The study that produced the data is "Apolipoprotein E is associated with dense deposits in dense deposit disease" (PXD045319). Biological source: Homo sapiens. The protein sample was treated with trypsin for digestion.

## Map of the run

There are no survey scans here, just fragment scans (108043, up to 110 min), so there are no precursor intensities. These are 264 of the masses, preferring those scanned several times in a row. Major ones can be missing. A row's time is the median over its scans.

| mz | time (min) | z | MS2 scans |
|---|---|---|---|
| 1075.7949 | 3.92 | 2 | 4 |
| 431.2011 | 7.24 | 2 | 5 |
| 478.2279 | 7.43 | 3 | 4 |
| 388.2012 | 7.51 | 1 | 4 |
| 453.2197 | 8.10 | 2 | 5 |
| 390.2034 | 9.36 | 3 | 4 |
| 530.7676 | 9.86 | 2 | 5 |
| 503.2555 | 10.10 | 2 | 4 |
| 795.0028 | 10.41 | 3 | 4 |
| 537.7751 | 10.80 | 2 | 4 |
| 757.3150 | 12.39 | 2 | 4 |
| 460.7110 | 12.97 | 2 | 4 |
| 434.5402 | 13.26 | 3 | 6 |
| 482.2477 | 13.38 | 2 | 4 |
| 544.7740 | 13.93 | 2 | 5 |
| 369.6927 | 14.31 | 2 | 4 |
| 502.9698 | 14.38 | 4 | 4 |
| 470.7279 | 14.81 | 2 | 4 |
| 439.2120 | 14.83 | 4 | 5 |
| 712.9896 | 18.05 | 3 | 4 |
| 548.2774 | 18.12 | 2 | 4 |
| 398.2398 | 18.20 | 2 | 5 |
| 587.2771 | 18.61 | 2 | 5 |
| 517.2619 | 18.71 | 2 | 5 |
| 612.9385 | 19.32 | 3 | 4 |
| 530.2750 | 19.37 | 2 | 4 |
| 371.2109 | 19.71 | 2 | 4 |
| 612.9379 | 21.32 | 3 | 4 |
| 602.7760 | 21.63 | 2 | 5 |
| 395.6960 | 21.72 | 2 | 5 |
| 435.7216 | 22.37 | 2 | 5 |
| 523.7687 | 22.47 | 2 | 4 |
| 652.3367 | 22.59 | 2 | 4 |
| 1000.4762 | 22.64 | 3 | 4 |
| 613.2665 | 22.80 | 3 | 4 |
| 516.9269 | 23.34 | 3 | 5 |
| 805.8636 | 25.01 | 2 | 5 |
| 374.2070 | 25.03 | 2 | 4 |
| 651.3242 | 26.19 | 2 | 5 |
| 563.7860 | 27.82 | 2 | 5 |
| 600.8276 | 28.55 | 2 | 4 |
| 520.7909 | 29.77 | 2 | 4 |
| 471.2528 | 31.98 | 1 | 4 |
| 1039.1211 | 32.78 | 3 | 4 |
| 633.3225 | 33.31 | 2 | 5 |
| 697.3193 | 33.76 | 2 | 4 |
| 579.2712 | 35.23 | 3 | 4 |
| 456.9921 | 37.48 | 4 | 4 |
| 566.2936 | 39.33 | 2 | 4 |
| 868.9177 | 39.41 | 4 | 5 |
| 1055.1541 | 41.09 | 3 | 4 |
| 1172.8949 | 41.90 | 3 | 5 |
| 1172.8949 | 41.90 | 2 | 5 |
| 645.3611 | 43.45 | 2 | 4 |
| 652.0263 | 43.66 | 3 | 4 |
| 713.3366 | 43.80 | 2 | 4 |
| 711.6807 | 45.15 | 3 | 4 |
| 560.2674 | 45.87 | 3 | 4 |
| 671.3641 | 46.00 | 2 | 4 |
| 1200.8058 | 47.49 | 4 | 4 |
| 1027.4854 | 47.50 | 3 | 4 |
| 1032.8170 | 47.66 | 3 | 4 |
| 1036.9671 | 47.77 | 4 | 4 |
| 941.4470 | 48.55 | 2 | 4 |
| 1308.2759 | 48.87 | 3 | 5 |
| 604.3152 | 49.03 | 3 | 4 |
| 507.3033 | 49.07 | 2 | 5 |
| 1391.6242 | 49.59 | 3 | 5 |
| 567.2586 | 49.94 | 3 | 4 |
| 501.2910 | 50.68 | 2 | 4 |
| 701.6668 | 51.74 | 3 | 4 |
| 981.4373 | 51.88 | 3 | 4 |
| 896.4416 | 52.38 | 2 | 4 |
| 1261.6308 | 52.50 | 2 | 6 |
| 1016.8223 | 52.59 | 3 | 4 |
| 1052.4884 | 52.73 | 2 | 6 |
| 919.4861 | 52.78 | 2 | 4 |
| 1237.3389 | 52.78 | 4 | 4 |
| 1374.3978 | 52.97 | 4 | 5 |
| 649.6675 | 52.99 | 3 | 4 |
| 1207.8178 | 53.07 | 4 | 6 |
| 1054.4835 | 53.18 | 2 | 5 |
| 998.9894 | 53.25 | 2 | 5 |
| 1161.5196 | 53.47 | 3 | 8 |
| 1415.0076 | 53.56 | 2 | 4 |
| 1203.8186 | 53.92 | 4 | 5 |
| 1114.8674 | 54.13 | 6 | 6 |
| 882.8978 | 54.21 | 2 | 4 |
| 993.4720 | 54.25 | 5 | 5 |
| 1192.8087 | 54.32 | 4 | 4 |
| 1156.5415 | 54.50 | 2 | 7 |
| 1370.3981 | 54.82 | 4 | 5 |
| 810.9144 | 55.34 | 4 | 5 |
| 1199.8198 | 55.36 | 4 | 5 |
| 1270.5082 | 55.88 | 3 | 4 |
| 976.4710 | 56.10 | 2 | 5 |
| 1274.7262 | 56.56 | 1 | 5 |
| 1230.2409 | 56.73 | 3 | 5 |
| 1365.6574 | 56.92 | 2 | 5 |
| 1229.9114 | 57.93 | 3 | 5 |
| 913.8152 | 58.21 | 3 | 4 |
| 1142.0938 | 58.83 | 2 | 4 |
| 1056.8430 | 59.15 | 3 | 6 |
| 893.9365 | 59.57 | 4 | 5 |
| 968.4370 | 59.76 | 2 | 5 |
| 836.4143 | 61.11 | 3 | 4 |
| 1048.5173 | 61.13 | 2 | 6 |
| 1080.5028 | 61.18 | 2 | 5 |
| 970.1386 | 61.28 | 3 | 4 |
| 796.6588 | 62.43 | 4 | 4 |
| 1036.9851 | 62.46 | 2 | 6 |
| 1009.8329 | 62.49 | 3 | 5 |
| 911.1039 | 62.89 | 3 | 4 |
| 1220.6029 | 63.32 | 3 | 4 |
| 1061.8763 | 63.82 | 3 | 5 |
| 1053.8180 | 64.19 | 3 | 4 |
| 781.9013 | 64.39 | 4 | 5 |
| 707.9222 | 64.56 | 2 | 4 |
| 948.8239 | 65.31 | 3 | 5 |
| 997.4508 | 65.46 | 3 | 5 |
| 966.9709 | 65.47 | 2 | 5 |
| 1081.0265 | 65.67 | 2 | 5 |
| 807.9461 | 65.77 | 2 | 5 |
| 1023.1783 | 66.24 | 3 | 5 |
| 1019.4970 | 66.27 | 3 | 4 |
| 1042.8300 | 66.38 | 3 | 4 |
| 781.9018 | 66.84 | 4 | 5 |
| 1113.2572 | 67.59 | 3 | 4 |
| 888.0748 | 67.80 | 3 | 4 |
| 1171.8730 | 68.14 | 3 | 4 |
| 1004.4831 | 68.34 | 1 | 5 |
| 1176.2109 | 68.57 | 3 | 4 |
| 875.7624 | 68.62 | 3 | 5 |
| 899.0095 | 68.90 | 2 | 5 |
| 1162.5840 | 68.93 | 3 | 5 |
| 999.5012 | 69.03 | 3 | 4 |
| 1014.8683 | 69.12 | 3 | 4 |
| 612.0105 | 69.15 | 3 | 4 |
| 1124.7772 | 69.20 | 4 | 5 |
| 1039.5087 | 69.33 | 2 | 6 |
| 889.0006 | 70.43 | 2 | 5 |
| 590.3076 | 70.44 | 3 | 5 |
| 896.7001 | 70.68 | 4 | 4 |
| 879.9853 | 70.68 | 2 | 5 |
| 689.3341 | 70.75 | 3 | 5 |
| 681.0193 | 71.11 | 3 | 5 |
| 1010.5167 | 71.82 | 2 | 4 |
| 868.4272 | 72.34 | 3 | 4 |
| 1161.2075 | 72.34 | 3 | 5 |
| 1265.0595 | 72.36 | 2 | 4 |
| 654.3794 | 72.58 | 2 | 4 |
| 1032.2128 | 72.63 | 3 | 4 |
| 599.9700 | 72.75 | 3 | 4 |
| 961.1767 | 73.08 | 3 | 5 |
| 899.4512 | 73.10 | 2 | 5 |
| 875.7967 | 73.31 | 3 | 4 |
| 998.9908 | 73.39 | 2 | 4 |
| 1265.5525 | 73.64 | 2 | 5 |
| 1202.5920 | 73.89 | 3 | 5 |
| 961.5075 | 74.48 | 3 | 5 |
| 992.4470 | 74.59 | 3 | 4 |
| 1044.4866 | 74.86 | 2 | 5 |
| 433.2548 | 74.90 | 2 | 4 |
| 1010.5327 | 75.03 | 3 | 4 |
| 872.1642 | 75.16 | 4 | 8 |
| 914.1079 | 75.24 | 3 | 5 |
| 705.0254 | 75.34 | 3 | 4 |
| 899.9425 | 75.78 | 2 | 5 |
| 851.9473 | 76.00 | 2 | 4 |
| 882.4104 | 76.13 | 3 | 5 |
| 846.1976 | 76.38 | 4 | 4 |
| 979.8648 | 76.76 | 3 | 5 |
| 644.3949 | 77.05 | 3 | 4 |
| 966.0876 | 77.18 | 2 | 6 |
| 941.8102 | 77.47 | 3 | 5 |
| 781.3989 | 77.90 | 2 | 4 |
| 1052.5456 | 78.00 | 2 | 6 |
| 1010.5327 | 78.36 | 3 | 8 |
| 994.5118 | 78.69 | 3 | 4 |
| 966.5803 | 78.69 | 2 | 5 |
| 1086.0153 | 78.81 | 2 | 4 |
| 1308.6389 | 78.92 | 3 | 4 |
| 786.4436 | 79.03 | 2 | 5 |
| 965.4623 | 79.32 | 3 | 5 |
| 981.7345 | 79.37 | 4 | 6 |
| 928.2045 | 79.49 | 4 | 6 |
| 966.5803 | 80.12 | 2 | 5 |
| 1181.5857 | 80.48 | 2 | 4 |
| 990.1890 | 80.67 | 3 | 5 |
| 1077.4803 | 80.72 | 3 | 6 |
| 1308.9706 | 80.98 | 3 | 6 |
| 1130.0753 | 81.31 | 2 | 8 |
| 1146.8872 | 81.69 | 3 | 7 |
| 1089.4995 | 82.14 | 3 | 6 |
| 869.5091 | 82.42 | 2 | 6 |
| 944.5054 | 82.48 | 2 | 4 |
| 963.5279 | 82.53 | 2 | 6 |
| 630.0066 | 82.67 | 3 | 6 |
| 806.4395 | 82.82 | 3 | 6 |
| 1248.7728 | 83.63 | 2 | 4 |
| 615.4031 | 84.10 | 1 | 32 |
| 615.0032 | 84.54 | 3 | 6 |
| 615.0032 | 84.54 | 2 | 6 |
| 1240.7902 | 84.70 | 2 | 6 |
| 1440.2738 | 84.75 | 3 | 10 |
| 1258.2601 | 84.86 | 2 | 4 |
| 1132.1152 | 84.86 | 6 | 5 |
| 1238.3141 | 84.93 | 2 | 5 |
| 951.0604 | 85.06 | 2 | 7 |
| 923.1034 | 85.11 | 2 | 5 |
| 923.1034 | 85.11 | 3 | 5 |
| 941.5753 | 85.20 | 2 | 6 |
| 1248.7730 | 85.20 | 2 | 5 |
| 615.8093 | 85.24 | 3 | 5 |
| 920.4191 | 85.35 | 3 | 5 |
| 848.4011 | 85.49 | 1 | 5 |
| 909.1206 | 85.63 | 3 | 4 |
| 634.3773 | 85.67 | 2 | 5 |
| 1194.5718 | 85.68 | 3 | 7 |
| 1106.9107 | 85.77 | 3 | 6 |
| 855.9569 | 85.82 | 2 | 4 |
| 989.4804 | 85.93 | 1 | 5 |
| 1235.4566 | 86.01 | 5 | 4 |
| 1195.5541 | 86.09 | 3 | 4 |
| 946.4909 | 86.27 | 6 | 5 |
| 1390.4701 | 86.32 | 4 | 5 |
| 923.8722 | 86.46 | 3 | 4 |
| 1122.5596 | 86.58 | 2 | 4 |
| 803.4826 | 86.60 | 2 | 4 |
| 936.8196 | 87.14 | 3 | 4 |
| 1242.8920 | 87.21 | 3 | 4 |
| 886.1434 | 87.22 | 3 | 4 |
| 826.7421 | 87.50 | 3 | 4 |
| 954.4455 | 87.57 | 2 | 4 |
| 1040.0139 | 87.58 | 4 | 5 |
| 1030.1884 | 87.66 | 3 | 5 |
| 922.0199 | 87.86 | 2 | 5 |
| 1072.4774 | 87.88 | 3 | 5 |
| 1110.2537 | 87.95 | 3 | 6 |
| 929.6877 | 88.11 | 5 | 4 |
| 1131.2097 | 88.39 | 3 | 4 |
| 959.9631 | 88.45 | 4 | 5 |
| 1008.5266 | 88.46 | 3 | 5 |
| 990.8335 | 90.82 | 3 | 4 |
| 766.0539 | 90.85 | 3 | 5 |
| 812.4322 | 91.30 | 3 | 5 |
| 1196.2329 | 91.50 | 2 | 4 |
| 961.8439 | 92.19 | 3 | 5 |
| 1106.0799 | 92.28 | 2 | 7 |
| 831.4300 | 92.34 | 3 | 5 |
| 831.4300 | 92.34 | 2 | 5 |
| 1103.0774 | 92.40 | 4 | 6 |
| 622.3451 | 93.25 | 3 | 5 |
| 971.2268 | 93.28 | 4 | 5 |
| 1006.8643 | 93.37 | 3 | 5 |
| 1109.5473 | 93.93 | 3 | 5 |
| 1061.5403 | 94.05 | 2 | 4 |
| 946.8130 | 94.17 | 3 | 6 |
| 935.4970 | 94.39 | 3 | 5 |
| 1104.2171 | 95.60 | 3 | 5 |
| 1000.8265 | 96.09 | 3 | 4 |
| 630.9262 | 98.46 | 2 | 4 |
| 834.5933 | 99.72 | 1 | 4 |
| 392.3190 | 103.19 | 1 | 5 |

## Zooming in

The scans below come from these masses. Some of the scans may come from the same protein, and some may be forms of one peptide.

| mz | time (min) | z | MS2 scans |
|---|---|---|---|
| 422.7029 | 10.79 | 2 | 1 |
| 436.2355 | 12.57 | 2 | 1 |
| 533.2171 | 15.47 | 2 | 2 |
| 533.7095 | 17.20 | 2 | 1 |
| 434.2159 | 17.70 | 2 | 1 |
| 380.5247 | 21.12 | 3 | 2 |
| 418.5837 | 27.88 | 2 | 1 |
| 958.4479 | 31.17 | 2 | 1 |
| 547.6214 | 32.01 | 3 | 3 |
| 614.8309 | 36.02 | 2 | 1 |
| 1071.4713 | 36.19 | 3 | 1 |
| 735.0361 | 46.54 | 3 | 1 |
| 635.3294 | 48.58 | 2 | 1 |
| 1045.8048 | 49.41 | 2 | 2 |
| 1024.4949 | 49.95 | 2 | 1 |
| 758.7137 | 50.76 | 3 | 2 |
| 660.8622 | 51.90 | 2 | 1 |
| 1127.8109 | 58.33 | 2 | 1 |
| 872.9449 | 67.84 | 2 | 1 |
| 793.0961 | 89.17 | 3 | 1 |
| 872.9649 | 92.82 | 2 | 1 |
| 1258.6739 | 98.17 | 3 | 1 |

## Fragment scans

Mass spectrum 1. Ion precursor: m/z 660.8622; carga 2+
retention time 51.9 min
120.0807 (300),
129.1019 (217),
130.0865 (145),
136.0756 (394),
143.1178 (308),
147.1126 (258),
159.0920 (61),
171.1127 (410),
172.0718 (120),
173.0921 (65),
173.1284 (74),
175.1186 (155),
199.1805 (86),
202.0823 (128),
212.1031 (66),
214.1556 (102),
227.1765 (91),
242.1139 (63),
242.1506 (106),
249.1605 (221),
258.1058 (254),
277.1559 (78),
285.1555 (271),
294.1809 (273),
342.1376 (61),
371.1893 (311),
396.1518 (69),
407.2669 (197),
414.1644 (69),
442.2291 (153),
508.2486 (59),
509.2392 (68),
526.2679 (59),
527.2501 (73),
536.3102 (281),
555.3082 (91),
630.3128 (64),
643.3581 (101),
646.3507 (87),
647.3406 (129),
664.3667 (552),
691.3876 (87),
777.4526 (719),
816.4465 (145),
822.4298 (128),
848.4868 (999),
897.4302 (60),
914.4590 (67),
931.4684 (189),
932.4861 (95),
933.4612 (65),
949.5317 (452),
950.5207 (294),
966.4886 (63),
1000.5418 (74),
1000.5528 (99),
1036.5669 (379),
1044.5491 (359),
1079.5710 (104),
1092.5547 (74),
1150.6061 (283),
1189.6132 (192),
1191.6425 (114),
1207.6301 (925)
Rank 1: IGNSTAIQELFK (almost certain, 99%)
From: Tubulin beta-4B chain (TUBB4B, P68371) (or a close relative)
Peak annotations:
848.4868 y7
1207.6301 y11
777.4526 y6
664.3667 y5
949.5317 y8
171.1127 b2
1036.5669 y9
371.1893 internal IQE
143.1178 a2
120.0807 imm. F
1150.6061 y10
536.3102 y4
294.1809 y2
285.1555 b3
147.1126 y1
258.1058 internal QE
129.1019 y1-H2O
407.2669 y3
1189.6132 y11-H2O
442.2291 internal AIQE
130.0865 y1-NH3
647.3406 y5-NH3
202.0823 internal NS
172.0718 internal GN
242.1506 internal IQ
214.1556 internal IQ-CO
646.3507 y5-H2O
277.1559 y2-NH3
527.2501 b6-NH3
914.4590 b9
173.0921 internal TA
897.4302 b9-NH3

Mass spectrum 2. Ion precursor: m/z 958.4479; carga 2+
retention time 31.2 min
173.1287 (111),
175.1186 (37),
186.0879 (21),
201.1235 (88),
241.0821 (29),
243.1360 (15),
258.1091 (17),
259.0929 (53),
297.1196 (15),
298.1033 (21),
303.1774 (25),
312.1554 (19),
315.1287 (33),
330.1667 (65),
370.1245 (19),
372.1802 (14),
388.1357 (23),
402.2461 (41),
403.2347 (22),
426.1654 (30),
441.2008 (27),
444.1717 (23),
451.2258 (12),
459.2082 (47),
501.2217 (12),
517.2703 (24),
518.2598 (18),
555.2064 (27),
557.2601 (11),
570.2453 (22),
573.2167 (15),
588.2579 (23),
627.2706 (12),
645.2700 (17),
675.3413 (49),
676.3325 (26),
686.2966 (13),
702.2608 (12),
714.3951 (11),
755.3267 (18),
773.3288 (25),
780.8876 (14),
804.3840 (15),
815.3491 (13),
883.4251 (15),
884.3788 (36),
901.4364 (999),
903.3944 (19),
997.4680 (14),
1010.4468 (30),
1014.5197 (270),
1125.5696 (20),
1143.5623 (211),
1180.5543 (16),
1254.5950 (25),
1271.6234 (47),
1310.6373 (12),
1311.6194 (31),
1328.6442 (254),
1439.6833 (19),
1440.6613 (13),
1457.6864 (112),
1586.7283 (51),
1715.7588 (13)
Rank 1: SLEEEGQELPQ(+0.98)SADVQR (almost certain, 98%)
From: Nestin (NES, P48681)
Peak annotations:
901.4364 y8
1014.5197 y9
1328.6442 y12
1143.5623 y10
1457.6864 y13
173.1287 a2
201.1235 b2
330.1667 b3
259.0929 internal EE
1586.7283 y14
675.3413 y6
459.2082 b4
1271.6234 y11
402.2461 y3
175.1186 y1
315.1287 internal EGQ
1311.6194 y12-NH3
241.0821 internal EE-H2O
441.2008 b4-H2O
773.3288 b7
1254.5950 y11-NH3
303.1774 y2
517.2703 y4
444.1717 internal EEGQ
388.1357 internal EEE
570.2453 b5-H2O
186.0879 internal GQ
370.1245 internal EEE-H2O
312.1554 b3-H2O
1439.6833 y13-H2O
755.3267 b7-H2O
258.1091 internal QE
645.2700 b6
804.3840 y7
297.1196 internal EGQ-H2O
883.4251 y8-H2O
243.1360 internal LE
1715.7588 y15
1440.6613 y13-NH3
451.2258 y8^2
1310.6373 y12-H2O
501.2217 internal LEEE

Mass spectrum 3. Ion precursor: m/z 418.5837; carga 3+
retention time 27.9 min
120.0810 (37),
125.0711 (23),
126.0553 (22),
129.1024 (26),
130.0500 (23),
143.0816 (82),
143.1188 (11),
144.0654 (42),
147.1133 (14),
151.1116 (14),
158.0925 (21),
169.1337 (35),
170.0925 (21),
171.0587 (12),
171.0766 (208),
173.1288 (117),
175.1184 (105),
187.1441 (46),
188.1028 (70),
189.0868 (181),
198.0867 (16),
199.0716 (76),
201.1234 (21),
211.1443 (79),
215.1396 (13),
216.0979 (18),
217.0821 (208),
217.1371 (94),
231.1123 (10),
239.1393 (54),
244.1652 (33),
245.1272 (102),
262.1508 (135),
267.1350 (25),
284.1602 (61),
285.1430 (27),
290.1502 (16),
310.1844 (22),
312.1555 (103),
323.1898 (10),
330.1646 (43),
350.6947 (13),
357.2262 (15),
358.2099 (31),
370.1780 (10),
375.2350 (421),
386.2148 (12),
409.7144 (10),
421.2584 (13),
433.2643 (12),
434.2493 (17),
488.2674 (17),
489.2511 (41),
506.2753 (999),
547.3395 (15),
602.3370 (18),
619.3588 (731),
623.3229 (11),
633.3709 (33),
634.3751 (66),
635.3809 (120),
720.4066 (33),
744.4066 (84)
Rank 1: SRIVYFILSR (almost certain, 98%)
From: Anoctamin-6 (ANO6, Q4KMQ2)
Peak annotations:
619.3588 b5
375.2350 y3
262.1508 y2
635.3809 y5
175.1184 y1
245.1272 y2-NH3
120.0810 imm. F
358.2099 y3-NH3
310.1844 b5^2
158.0925 y1-NH3
602.3370 b5-NH3
357.2262 b3

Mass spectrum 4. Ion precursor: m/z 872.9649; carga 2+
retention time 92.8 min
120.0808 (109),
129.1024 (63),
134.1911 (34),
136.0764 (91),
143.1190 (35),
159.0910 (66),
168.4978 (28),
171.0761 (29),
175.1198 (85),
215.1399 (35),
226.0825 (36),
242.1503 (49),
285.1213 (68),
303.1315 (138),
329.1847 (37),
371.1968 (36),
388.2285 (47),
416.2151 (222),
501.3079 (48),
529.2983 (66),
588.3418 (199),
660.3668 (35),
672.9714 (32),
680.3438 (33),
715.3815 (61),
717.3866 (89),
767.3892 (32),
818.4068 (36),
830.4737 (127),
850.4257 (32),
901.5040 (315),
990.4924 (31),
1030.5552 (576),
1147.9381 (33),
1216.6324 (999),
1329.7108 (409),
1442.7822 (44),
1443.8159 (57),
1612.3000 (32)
Rank 1: SSQLLWEALESLVNR (almost certain, 99%)
From: Inverted formin-2 (INF2, Q27J81)
Peak annotations:
1216.6324 y10
1030.5552 y9
1329.7108 y11
901.5040 y8
416.2151 b4
588.3418 y5
303.1315 b3
830.4737 y7
717.3866 y6
175.1198 y1
285.1213 b3-H2O
159.0910 imm. W
529.2983 b5
715.3815 b6
242.1503 internal QL
501.3079 y4
388.2285 y3
1442.7822 y12
329.1847 internal SQL
371.1968 y3-NH3

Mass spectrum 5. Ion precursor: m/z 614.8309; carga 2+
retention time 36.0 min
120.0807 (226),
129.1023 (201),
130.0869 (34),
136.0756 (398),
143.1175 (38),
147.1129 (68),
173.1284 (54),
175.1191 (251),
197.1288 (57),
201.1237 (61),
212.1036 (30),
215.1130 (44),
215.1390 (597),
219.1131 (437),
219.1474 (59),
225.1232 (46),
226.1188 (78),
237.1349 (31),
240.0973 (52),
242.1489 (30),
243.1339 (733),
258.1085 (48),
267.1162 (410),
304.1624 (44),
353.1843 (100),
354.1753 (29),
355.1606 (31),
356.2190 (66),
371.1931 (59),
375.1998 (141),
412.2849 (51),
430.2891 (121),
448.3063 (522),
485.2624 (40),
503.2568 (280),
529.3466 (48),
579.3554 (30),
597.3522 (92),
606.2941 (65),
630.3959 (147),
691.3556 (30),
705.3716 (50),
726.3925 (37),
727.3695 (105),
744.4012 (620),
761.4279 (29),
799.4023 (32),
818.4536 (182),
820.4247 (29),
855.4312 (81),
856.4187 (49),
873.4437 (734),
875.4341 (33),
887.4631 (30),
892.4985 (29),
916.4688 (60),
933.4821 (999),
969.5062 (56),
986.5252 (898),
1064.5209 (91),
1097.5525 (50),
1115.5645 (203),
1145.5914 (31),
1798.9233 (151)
Rank 1: LELQ(+0.98)QLQAER (almost certain, 99%)
From: Nestin (NES, P48681)
Peak annotations:
986.5252 y8
873.4437 y7
243.1339 b2
744.4012 y6
215.1390 a2
503.2568 y4
175.1191 y1
1115.5645 y9
375.1998 y3
727.3695 y6-NH3
855.4312 y7-H2O
356.2190 b3
371.1931 internal LQ(+0.98)Q
969.5062 y8-NH3
1097.5525 y9-H2O
856.4187 y7-NH3
258.1085 internal Q(+0.98)Q
225.1232 b2-H2O
304.1624 y2
485.2624 b4
242.1489 internal QL

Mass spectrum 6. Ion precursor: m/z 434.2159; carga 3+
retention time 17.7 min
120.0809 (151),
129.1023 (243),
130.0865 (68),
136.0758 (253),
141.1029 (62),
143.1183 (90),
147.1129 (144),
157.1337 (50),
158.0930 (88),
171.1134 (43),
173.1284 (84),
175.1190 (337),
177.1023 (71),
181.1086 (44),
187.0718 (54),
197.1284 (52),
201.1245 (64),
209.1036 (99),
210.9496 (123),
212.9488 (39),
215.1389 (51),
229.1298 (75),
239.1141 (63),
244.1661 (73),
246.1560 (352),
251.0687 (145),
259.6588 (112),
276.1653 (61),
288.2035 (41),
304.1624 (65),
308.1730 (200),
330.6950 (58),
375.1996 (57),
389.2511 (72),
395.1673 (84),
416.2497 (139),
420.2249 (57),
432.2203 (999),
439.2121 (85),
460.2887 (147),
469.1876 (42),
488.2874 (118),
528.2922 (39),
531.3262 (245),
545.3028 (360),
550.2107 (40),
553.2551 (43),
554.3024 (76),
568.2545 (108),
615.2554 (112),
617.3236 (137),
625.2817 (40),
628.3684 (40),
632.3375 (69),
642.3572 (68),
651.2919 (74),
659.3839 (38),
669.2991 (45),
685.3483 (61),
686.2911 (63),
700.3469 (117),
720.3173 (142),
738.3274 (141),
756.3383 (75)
Rank 1: VAHMETSLGQ(+0.98)AR (almost certain, 99%)
From: Nestin (NES, P48681)
Peak annotations:
432.2203 y4
545.3028 y5
246.1560 y2
175.1190 y1
308.1730 b3
738.3274 b7-H2O
568.2545 b5
209.1036 internal AH
143.1183 a2
158.0930 y1-NH3
439.2121 b4
173.1284 internal SL-CO
229.1298 y2-NH3
756.3383 b7
651.2919 b6-H2O
632.3375 y6
201.1245 internal SL
375.1996 y3
187.0718 internal GQ(+0.98)
669.2991 b6
181.1086 internal AH-CO
171.1134 b2
469.1876 internal AHME

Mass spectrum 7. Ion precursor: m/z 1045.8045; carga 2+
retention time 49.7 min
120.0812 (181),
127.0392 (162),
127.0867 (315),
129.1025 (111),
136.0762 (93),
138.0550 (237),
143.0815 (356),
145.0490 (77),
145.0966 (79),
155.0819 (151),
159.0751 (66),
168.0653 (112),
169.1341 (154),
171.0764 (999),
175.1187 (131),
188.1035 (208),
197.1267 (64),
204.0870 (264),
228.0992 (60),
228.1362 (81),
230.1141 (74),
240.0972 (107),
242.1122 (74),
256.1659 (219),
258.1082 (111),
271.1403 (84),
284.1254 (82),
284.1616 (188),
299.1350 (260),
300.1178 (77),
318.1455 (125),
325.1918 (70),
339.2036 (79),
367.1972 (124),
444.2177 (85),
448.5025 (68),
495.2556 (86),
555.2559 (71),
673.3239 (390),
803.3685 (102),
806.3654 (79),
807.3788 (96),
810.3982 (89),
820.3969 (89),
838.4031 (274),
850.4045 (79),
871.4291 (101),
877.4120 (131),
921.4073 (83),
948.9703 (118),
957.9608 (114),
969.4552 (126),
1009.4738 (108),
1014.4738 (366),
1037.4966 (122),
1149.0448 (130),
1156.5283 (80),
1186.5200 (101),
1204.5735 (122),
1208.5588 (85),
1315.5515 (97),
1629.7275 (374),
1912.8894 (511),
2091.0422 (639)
Rank 1: no confident match

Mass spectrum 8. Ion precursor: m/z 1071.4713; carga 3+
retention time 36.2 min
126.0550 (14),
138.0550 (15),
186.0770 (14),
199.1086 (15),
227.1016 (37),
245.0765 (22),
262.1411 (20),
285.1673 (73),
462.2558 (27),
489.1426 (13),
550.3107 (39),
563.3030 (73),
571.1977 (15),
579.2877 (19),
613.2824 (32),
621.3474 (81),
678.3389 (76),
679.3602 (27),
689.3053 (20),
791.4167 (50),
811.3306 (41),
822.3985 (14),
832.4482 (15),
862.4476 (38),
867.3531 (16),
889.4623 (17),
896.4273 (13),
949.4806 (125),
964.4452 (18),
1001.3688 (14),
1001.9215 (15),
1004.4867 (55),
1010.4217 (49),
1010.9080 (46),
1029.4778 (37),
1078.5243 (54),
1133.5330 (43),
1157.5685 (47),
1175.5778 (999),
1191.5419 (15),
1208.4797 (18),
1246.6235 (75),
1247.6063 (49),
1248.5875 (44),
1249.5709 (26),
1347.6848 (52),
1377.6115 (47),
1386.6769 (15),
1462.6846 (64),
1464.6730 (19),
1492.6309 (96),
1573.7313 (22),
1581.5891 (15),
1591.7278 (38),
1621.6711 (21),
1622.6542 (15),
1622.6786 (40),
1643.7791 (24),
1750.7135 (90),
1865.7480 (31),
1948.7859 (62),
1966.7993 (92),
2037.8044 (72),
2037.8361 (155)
Rank 1: GARPPAAGPGGDEDEDEEDTAPESALDTSLDK (almost certain, 99%)
From: Inverted formin-2 (INF2, Q27J81)
Peak annotations:
1175.5778 y11
2037.8361 b21
949.4806 y9
1492.6309 b16
1966.7993 b20
1750.7135 b18
621.3474 b7
678.3389 y6
1246.6235 y12
285.1673 b3
563.3030 y5
1462.6846 y14
1948.7859 b20-H2O
1004.4867 b12
1078.5243 y10
1347.6848 y13
791.4167 y7
1010.4217 b21-H2O^2
1157.5685 y11-H2O
1377.6115 b15
1010.9080 b21-NH3^2
1133.5330 b13
811.3306 b17^2
1622.6786 b17 13C
550.3107 b6
1591.7278 y15
862.4476 y8
227.1016 internal PE
613.2824 internal PESALD
1865.7480 b19
462.2558 y4
1573.7313 y15-H2O
245.0765 internal DE
1621.6711 b17
689.3053 b15^2
262.1411 y2
579.2877 y11-H2O^2
889.4623 b11
867.3531 b18-NH3^2
199.1086 internal PE-CO
832.4482 b10
571.1977 internal PGGDED
489.1426 internal DEDE

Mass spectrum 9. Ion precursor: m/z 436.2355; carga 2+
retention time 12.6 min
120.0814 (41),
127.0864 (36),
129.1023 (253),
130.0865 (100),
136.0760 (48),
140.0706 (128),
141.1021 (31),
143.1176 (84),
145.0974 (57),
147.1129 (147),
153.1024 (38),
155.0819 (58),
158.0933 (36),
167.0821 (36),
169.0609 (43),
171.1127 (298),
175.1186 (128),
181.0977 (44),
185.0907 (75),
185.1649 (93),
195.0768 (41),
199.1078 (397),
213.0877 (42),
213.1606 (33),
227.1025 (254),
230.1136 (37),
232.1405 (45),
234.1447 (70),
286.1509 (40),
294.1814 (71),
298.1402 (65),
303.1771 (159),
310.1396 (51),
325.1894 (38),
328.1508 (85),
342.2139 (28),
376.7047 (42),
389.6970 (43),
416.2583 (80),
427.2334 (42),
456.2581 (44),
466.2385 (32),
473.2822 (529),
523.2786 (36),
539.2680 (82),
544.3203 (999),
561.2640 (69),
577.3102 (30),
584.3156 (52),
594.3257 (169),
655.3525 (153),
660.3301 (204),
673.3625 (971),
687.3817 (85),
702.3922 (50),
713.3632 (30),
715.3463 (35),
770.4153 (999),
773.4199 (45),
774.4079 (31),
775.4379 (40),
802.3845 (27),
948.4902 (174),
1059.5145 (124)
Rank 1: TPEAGLAGR (almost certain, 99%)
From: Filamin-binding LIM protein 1 (FBLIM1, Q8WUP2)
Peak annotations:
770.4153 y8
544.3203 y6
673.3625 y7
473.2822 y5
199.1078 b2
171.1127 a2
227.1025 internal PE
303.1771 y3
655.3525 y7-H2O
175.1186 y1
328.1508 b3
416.2583 y4
298.1402 internal PEA
310.1396 b3-H2O
232.1405 y2
456.2581 y5-NH3
181.0977 b2-H2O
427.2334 prec-H2O^2
376.7047 y8-H2O^2
286.1509 y3-NH3
158.0933 y1-NH3

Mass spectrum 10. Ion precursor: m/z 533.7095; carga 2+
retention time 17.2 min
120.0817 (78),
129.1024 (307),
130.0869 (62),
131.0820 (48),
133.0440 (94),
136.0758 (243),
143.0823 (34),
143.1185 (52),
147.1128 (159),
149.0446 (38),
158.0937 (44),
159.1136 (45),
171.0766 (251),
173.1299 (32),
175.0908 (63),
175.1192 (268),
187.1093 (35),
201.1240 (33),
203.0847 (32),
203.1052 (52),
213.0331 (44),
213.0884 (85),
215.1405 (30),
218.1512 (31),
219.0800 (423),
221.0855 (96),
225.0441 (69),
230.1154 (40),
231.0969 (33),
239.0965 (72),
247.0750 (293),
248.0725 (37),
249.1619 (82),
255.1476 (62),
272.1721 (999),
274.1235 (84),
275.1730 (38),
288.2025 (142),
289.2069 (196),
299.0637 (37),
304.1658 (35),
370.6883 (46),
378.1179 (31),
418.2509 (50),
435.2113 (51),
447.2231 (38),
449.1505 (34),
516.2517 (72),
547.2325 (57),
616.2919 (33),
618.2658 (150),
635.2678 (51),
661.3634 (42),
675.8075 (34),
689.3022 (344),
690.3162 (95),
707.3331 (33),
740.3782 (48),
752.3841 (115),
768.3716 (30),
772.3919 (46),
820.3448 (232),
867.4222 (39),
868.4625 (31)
Rank 1: N(+0.98)MMAAC(+57.02)DPR (almost certain, 99%)
From: Tubulin beta-4B chain (TUBB4B, P68371) (or a close relative)
Peak annotations:
272.1721 y2
219.0800 a2
689.3022 y6
247.0750 b2
175.1192 y1
820.3448 y7
618.2658 y5
133.0440 imm. C(cam)
213.0884 internal DP
274.1235 y4^2
175.0908 internal MA-CO
255.1476 y2-NH3
547.2325 y4
158.0937 y1-NH3
449.1505 b4
143.0823 internal AA
203.0847 internal MA
378.1179 b3

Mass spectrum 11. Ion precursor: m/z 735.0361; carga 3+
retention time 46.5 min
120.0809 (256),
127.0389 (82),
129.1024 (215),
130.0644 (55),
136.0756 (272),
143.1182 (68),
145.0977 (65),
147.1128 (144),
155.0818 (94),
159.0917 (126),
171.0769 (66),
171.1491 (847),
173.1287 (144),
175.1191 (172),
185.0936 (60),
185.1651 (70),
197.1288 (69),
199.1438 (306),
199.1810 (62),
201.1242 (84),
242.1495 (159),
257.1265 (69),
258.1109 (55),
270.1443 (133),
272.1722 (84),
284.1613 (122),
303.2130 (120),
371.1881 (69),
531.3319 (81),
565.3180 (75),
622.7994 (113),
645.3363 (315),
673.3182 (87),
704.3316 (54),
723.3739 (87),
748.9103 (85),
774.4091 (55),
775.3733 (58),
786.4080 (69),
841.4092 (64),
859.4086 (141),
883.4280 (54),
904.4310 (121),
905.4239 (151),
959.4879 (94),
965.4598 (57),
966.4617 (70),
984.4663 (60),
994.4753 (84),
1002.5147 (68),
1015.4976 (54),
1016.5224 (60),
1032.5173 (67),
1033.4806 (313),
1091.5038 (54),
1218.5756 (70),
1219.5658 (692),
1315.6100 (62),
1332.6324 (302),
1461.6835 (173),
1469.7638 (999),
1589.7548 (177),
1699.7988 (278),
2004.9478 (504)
Rank 1: VVSSLQQEIWEEEDLN(+0.98)RK (highly likely, 95%)
From: Nestin (NES, P48681)
Peak annotations:
171.1491 a2
1219.5658 y9
2004.9478 y16
1033.4806 y8
199.1438 b2
1332.6324 y10
1699.7988 y13-H2O
129.1024 y1-H2O
1589.7548 y12
1461.6835 y11
242.1495 internal LQ
147.1128 y1
173.1287 internal SL-CO
859.4086 y13^2
159.0917 imm. W
904.4310 y7
303.2130 y2
994.4753 y16-NH3^2
201.1242 internal SL
531.3319 y4
257.1265 internal QQ
1315.6100 y10-NH3

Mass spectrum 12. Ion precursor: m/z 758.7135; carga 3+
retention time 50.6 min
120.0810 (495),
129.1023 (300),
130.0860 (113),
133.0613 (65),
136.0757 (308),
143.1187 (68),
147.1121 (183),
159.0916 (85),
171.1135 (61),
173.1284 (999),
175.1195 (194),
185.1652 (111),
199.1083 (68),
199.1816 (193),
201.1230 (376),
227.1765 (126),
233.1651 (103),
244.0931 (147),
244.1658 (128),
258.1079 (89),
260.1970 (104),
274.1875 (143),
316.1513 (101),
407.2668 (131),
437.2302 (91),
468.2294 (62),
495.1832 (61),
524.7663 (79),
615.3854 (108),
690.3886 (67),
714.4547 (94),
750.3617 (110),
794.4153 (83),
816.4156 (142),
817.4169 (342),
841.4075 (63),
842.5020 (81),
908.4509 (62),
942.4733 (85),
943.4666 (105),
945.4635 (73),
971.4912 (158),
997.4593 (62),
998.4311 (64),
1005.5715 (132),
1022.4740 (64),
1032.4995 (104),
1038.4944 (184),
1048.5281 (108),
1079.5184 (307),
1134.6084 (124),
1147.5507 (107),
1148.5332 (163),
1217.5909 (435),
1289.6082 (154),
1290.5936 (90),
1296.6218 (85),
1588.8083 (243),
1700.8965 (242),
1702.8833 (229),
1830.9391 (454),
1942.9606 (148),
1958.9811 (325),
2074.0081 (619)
Rank 1: SLDQEIARPLENEN(+0.98)QEFLK (about even, 50%); alternatively SLDQEIARPLENENQ(+0.98)EFLK (less likely, 35%); alternatively SLDQEIARPLEN(+0.98)ENQEFLK (less likely, 10%)
From: Nestin (NES, P48681)
Peak annotations under the best match:
173.1284 a2
2074.0081 y17
120.0810 imm. F
1830.9391 y15
201.1230 b2
1958.9811 y16
129.1023 y1-H2O
1588.8083 y13
147.1121 y1
971.4912 y16-NH3^2
244.0931 internal DQ
407.2668 y3
130.0860 y1-NH3
260.1970 y2
316.1513 b3
258.1079 internal QE
1022.4740 y8
908.4509 y7

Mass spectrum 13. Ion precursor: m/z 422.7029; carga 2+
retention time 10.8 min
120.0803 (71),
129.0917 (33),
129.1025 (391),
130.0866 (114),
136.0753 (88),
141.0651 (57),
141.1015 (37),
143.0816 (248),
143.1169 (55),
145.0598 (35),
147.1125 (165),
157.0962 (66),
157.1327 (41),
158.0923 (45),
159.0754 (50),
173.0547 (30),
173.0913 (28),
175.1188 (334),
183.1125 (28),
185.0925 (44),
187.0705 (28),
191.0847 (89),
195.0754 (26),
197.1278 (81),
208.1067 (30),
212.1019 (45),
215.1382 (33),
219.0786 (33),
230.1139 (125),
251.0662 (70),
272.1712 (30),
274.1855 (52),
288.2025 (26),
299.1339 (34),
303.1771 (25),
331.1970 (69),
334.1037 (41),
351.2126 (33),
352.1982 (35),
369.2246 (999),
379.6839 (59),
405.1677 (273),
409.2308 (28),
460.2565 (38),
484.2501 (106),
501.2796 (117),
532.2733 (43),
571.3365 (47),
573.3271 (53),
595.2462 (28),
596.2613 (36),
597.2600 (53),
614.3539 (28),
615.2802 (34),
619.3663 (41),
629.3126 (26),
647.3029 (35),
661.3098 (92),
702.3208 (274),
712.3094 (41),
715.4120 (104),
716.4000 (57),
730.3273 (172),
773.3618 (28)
Rank 1: AASMDPPR (almost certain, 99%)
From: Inverted formin-2 (INF2, Q27J81)
Peak annotations:
369.2246 y3
175.1188 y1
702.3208 y6
143.0816 b2
230.1139 b3
484.2501 y4
191.0847 internal SM-CO
141.0651 internal AS-H2O
159.0754 internal AS
158.0923 y1-NH3
212.1019 b3-H2O
334.1037 internal SMD
352.1982 y3-NH3
219.0786 internal SM
351.2126 y3-H2O
272.1712 y2
773.3618 y7

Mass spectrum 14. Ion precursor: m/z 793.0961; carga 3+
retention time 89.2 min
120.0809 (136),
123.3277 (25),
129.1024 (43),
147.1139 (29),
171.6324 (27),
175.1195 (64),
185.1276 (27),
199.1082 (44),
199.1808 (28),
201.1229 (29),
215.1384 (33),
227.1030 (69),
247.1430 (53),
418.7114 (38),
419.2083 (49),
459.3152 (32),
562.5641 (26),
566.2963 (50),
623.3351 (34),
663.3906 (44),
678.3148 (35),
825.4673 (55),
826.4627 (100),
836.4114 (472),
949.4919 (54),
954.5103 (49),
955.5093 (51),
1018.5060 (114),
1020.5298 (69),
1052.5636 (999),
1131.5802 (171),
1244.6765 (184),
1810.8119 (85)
Rank 1: LASADHFYLLLLAIPC(+57.02)YQLR (highly likely, 90%)
From: Inverted formin-2 (INF2, Q27J81)
Peak annotations:
836.4114 y6
1244.6765 b11
1131.5802 b10
120.0809 imm. F
1018.5060 b9
1020.5298 y8
175.1195 y1
949.4919 y7
566.2963 b10^2
418.7114 y6^2
185.1276 b2

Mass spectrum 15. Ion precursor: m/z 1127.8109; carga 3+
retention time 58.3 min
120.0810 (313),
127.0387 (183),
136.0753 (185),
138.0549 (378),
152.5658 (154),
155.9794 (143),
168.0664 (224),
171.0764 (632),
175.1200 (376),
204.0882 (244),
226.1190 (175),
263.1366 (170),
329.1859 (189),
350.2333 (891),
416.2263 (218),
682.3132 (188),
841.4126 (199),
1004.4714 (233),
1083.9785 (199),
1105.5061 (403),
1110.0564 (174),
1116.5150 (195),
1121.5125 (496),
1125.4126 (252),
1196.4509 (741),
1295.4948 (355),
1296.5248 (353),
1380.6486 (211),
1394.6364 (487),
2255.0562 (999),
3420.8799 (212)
Rank 1: SFVEVNEEGTEAAAASSC(+57.02)FVVAEC(+57.02)C(+57.02)MESGPR picked at isotope +1 (about even, 60%)
From: Serpin B9 (SERPINB9, P50453), if the peptide is right
Peak annotations:
1196.4509 y10
175.1200 y1
120.0810 imm. F
1125.4126 y9
416.2263 y4

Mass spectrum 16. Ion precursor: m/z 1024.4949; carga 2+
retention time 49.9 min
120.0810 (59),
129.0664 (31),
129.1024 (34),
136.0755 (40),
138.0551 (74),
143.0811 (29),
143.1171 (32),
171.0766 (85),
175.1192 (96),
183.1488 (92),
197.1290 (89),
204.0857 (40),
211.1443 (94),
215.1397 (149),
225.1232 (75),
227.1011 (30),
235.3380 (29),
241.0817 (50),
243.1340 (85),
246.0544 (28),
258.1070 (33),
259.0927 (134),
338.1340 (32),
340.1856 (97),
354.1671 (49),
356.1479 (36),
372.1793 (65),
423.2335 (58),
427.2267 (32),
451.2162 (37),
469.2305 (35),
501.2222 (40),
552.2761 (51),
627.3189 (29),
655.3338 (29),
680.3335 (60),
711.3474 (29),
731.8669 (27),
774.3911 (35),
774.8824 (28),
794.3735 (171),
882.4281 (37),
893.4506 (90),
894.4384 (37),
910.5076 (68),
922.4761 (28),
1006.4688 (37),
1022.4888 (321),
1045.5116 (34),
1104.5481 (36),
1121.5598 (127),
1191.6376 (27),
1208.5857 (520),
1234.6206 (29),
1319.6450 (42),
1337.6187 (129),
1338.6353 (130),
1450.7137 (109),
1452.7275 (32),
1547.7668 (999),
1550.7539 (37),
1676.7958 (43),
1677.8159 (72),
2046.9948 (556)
Rank 1: EIQ(+0.98)EPLESVEVNQETFR (almost certain, 99%)
From: Nestin (NES, P48681)
Peak annotations:
1547.7668 y13
1208.5857 y10
1022.4888 y8
794.3735 y6
215.1397 a2
259.0927 internal Q(+0.98)E
1337.6187 y11
1121.5598 y9
1450.7137 y12
340.1856 internal EPL
175.1192 y1
211.1443 internal PL
183.1488 internal PL-CO
893.4506 y7
243.1340 b2
225.1232 b2-H2O
372.1793 b3
680.3335 y5
120.0810 imm. F
423.2335 y3
552.2761 y4
241.0817 internal Q(+0.98)E-H2O
354.1671 b3-H2O
1676.7958 y14
1319.6450 y11-H2O
501.2222 b4
894.4384 y15-H2O^2
1104.5481 y9-NH3
469.2305 internal IQ(+0.98)EP
774.3911 y13^2
258.1070 internal QE
227.1011 internal EP
711.3474 b6

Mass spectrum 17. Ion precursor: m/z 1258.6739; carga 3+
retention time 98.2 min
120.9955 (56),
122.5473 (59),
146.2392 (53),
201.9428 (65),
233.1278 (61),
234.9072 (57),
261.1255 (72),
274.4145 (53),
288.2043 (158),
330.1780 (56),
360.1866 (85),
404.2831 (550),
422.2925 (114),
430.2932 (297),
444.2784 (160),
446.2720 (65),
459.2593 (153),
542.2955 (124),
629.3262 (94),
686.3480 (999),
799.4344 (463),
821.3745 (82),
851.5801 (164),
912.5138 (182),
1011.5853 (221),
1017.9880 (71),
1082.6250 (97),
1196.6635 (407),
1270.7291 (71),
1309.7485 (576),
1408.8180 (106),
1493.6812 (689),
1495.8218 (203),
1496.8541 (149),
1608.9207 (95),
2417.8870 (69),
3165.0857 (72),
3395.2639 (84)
Rank 1: FSIVMNELSGSDNVPYVVTLLSVINAVILGPEDLR (highly likely, 90%)
From: Inverted formin-2 (INF2, Q27J81)
Peak annotations:
686.3480 y6
1493.6812 b14
1309.7485 y12
799.4344 y7
1196.6635 y11
1011.5853 y9
912.5138 y8
288.2043 y2
459.2593 internal VPYV
1408.8180 y13
1082.6250 y10
1608.9207 y15
629.3262 y5
821.3745 b7
261.1255 internal PY
233.1278 internal PY-CO
330.1780 b3-H2O

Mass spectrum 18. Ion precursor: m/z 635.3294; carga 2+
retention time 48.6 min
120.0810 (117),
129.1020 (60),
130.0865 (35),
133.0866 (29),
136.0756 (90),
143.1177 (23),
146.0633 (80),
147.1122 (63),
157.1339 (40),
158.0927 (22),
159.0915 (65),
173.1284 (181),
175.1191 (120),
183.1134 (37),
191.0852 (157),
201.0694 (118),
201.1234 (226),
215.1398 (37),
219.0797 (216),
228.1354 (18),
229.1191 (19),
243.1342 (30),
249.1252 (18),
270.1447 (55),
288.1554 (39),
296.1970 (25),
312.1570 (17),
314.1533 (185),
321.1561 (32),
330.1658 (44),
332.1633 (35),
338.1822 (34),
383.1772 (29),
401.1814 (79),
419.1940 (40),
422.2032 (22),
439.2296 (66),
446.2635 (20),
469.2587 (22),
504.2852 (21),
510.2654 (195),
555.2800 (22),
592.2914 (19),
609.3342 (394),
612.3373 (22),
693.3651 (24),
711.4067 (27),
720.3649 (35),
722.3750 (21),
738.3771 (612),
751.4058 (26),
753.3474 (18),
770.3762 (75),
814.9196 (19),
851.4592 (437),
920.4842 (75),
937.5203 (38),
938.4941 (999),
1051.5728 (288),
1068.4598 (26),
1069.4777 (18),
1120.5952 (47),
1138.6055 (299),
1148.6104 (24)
Rank 1: MSLSLEVATYR (almost certain, 99%)
From: Nestin (NES, P48681)
Peak annotations:
938.4941 y8
738.3771 y6
851.4592 y7
609.3342 y5
1138.6055 y10
1051.5728 y9
201.1234 internal SL
219.0797 b2
510.2654 y4
314.1533 b3-H2O
173.1284 internal SL-CO
191.0852 a2
175.1191 y1
201.0694 b2-H2O
136.0756 imm. Y
401.1814 b4-H2O
920.4842 y8-H2O
439.2296 y3
270.1447 internal SLS-H2O
1120.5952 y10-H2O
330.1658 internal SLE
419.1940 b4
288.1554 internal SLS
183.1134 internal SL-H2O
215.1398 internal LE-CO
720.3649 y6-H2O
332.1633 b3
338.1822 y2
321.1561 y2-NH3
243.1342 internal LE
422.2032 y3-NH3
158.0927 y1-NH3
229.1191 internal EV
312.1570 internal SLE-H2O

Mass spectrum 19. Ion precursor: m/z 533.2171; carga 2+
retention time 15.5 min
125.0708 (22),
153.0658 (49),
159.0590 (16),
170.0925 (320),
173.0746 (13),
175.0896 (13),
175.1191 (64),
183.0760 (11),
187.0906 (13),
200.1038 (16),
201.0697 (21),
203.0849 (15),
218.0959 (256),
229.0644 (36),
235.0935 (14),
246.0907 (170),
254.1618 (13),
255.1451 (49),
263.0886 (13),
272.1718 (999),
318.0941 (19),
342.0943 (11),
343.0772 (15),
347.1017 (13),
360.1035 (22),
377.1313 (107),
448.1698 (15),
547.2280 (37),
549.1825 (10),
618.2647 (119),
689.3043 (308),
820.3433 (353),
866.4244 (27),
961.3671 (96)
Against scan 10, this peptide measures about 0.98 Da lighter. The peaks in common include scan 10's y1, y2, y4, y5, y6 and y7. Shifted by that mass: scan 10's b2 to 246.0907, b3 to 377.1313, b4 to 448.1698.
Rank 1: NMMAAC(+57.02)DPR (almost certain, 99%)
From: Tubulin beta-4B chain (TUBB4B, P68371) (or a close relative)
Peak annotations:
272.1718 y2
820.3433 y7
689.3043 y6
218.0959 a2
246.0907 b2
618.2647 y5
377.1313 b3
175.1191 y1
255.1451 y2-NH3
547.2280 y4
229.0644 b2-NH3
360.1035 b3-NH3
448.1698 b4
203.0849 internal MA
235.0935 internal MM-CO
175.0896 internal MA-CO
254.1618 y2-H2O
263.0886 internal MM
347.1017 internal AC(+57.02)D

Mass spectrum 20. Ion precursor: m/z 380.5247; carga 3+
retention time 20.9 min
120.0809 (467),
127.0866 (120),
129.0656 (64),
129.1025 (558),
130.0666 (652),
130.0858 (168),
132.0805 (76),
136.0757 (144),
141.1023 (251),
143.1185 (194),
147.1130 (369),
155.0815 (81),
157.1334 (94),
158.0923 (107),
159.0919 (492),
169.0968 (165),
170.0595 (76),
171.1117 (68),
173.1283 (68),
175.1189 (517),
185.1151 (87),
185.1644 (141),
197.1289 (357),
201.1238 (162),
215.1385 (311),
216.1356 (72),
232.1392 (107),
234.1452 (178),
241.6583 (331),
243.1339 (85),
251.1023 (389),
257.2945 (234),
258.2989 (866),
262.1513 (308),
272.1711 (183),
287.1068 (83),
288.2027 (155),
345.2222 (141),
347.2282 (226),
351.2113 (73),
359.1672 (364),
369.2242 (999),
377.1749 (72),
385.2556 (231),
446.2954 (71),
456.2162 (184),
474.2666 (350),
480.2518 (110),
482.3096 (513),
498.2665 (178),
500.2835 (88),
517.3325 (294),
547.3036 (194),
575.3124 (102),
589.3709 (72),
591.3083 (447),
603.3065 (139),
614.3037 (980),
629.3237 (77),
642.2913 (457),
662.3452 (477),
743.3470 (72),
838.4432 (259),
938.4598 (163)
Rank 1: SRDPWEPPR (almost certain, 99%)
From: Nestin (NES, P48681)
Peak annotations:
369.2242 y3
175.1189 y1
159.0919 imm. W
359.1672 b3
456.2162 b4
272.1711 y2
498.2665 y4
480.2518 y4-H2O
158.0923 y1-NH3
185.1151 y3^2
351.2113 y3-H2O

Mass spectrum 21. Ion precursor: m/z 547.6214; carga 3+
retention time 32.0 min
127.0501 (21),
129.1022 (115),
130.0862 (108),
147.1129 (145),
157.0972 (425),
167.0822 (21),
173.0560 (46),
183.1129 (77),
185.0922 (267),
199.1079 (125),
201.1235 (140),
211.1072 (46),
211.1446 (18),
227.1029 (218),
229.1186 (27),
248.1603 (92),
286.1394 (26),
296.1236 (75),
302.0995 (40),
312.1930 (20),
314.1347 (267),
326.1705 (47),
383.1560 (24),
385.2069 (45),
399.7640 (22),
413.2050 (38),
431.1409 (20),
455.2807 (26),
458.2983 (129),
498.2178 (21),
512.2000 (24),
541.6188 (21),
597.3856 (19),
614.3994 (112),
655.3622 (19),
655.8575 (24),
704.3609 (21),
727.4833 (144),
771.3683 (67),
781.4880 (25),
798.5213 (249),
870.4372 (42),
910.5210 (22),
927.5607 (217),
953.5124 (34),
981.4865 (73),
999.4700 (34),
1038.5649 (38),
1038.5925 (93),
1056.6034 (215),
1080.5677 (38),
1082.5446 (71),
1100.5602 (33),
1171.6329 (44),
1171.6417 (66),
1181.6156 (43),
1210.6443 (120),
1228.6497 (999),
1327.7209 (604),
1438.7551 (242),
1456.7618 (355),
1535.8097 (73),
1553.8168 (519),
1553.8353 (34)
Rank 1: SPEVGDEEALRPLTK (almost certain, 99%)
From: Nestin (NES, P48681)
Peak annotations:
1228.6497 y11
1327.7209 y12
1553.8168 y14
157.0972 a2
1456.7618 y13
185.0922 b2
314.1347 b3
798.5213 y7
1438.7551 y13-H2O
227.1029 internal PE
927.5607 y8
1056.6034 y9
147.1129 y1
727.4833 y6
201.1235 internal EV-CO
458.2983 y4
199.1079 internal PE-CO
1210.6443 y11-H2O
129.1022 y1-H2O
614.3994 y5
130.0862 y1-NH3
1038.5925 y9-H2O
248.1603 y2
296.1236 b3-H2O
1535.8097 y14-H2O
326.1705 internal PEV
173.0560 internal GD
211.1072 internal EV-H2O
385.2069 a4
1171.6329 y10
302.0995 internal GDE
413.2050 b4
229.1186 internal EV
455.2807 y8-H2O^2
286.1394 a3
781.4880 y7-NH3
655.8575 y12-NH3^2
399.7640 y7^2
541.6188 prec-H2O^3
498.2178 internal PEVGD
167.0822 b2-H2O
312.1930 internal PLT
431.1409 internal GDEE
655.3622 y12-H2O^2
211.1446 internal PL

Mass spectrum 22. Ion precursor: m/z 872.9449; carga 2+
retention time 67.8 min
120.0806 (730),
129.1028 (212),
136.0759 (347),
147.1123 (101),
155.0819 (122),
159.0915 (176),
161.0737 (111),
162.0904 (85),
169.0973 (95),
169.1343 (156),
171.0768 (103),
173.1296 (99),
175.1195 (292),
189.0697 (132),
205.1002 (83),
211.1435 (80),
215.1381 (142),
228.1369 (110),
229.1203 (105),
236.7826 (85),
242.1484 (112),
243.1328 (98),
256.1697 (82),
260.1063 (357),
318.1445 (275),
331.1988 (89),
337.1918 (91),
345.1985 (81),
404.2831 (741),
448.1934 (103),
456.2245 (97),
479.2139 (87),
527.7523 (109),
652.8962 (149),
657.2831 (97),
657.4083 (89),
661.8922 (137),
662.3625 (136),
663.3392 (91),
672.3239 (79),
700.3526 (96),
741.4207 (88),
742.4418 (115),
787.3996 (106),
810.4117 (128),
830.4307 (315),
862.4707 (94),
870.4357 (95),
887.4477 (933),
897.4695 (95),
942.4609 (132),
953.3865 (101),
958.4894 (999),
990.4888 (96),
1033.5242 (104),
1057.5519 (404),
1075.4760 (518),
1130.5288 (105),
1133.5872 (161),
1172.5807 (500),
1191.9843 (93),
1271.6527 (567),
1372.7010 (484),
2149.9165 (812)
Rank 1: GMALTVDVAGPAPWGFR (almost certain, 99%)
From: Isoform 5 of PDZ and LIM domain protein 2 (PDLIM2, Q96JY6-5)
Peak annotations:
958.4894 y9
887.4477 y8
120.0806 imm. F
1271.6527 y12
1172.5807 y11
1372.7010 y13
1057.5519 y10
260.1063 b3
830.4307 y7
175.1195 y1
159.0915 imm. W
215.1381 internal LT
189.0697 b2
155.0819 internal GP
161.0737 a2
787.3996 b8
456.2245 b5-H2O
870.4357 y8-NH3
169.0973 internal PA

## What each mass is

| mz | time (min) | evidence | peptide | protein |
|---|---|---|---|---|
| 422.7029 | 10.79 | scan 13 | AASMDPPR | INF2 |
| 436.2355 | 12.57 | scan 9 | TPEAGLAGR | FBLIM1 |
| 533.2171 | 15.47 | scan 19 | NMMAAC(+57.02)DPR | TUBB4B (or a close relative) |
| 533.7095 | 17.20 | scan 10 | N(+0.98)MMAAC(+57.02)DPR | TUBB4B (or a close relative) |
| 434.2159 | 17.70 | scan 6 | VAHMETSLGQ(+0.98)AR | NES |
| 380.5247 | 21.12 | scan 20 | SRDPWEPPR | NES |
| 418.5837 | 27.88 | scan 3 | SRIVYFILSR | ANO6 |
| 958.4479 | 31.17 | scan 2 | SLEEEGQELPQ(+0.98)SADVQR | NES |
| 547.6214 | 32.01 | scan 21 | SPEVGDEEALRPLTK | NES |
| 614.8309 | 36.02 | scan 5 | LELQ(+0.98)QLQAER | NES |
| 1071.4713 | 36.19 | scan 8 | GARPPAAGPGGDEDEDEEDTAPESALDTSLDK | INF2 |
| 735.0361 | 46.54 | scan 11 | VVSSLQQEIWEEEDLN(+0.98)RK | NES |
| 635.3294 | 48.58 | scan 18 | MSLSLEVATYR | NES |
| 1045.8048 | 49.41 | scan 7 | unassigned | - |
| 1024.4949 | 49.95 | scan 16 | EIQ(+0.98)EPLESVEVNQETFR | NES |
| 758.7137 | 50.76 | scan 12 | SLDQEIARPLENEN(+0.98)QEFLK (site uncertain) | NES |
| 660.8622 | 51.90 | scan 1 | IGNSTAIQELFK | TUBB4B (or a close relative) |
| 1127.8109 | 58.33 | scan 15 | SFVEVNEEGTEAAAASSC(+57.02)FVVAEC(+57.02)C(+57.02)MESGPR picked at isotope +1 (uncertain) | SERPINB9, if the peptide is right |
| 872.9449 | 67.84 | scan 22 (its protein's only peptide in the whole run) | GMALTVDVAGPAPWGFR | PDLIM2 (rests on one peptide) |
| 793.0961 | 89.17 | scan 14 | LASADHFYLLLLAIPC(+57.02)YQLR | INF2 |
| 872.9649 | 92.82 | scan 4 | SSQLLWEALESLVNR | INF2 |
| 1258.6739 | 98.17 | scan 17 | FSIVMNELSGSDNVPYVVTLLSVINAVILGPEDLR | INF2 |

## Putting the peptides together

- Scans 1, 10 and 19: 2 peptides of Tubulin beta-4B chain (TUBB4B, P68371). These scans cover residues 298-306 and 368-379 of its 445 residues. Each could also come from a close relative.
- Scans 2, 5, 6, 11, 12, 16, 18, 20 and 21: 9 peptides of Nestin (NES, P48681). These scans cover residues 197-208, 223-232, 293-303, 515-532, 680-694, 790-808, 866-882, 934-950 and 1161-1169 of its 1621 residues.
- Scans 4, 8, 13, 14 and 17: 5 peptides of Inverted formin-2 (INF2, Q27J81). These scans cover residues 178-212, 307-321, 698-717, 1002-1009 and 1160-1191 of its 1249 residues.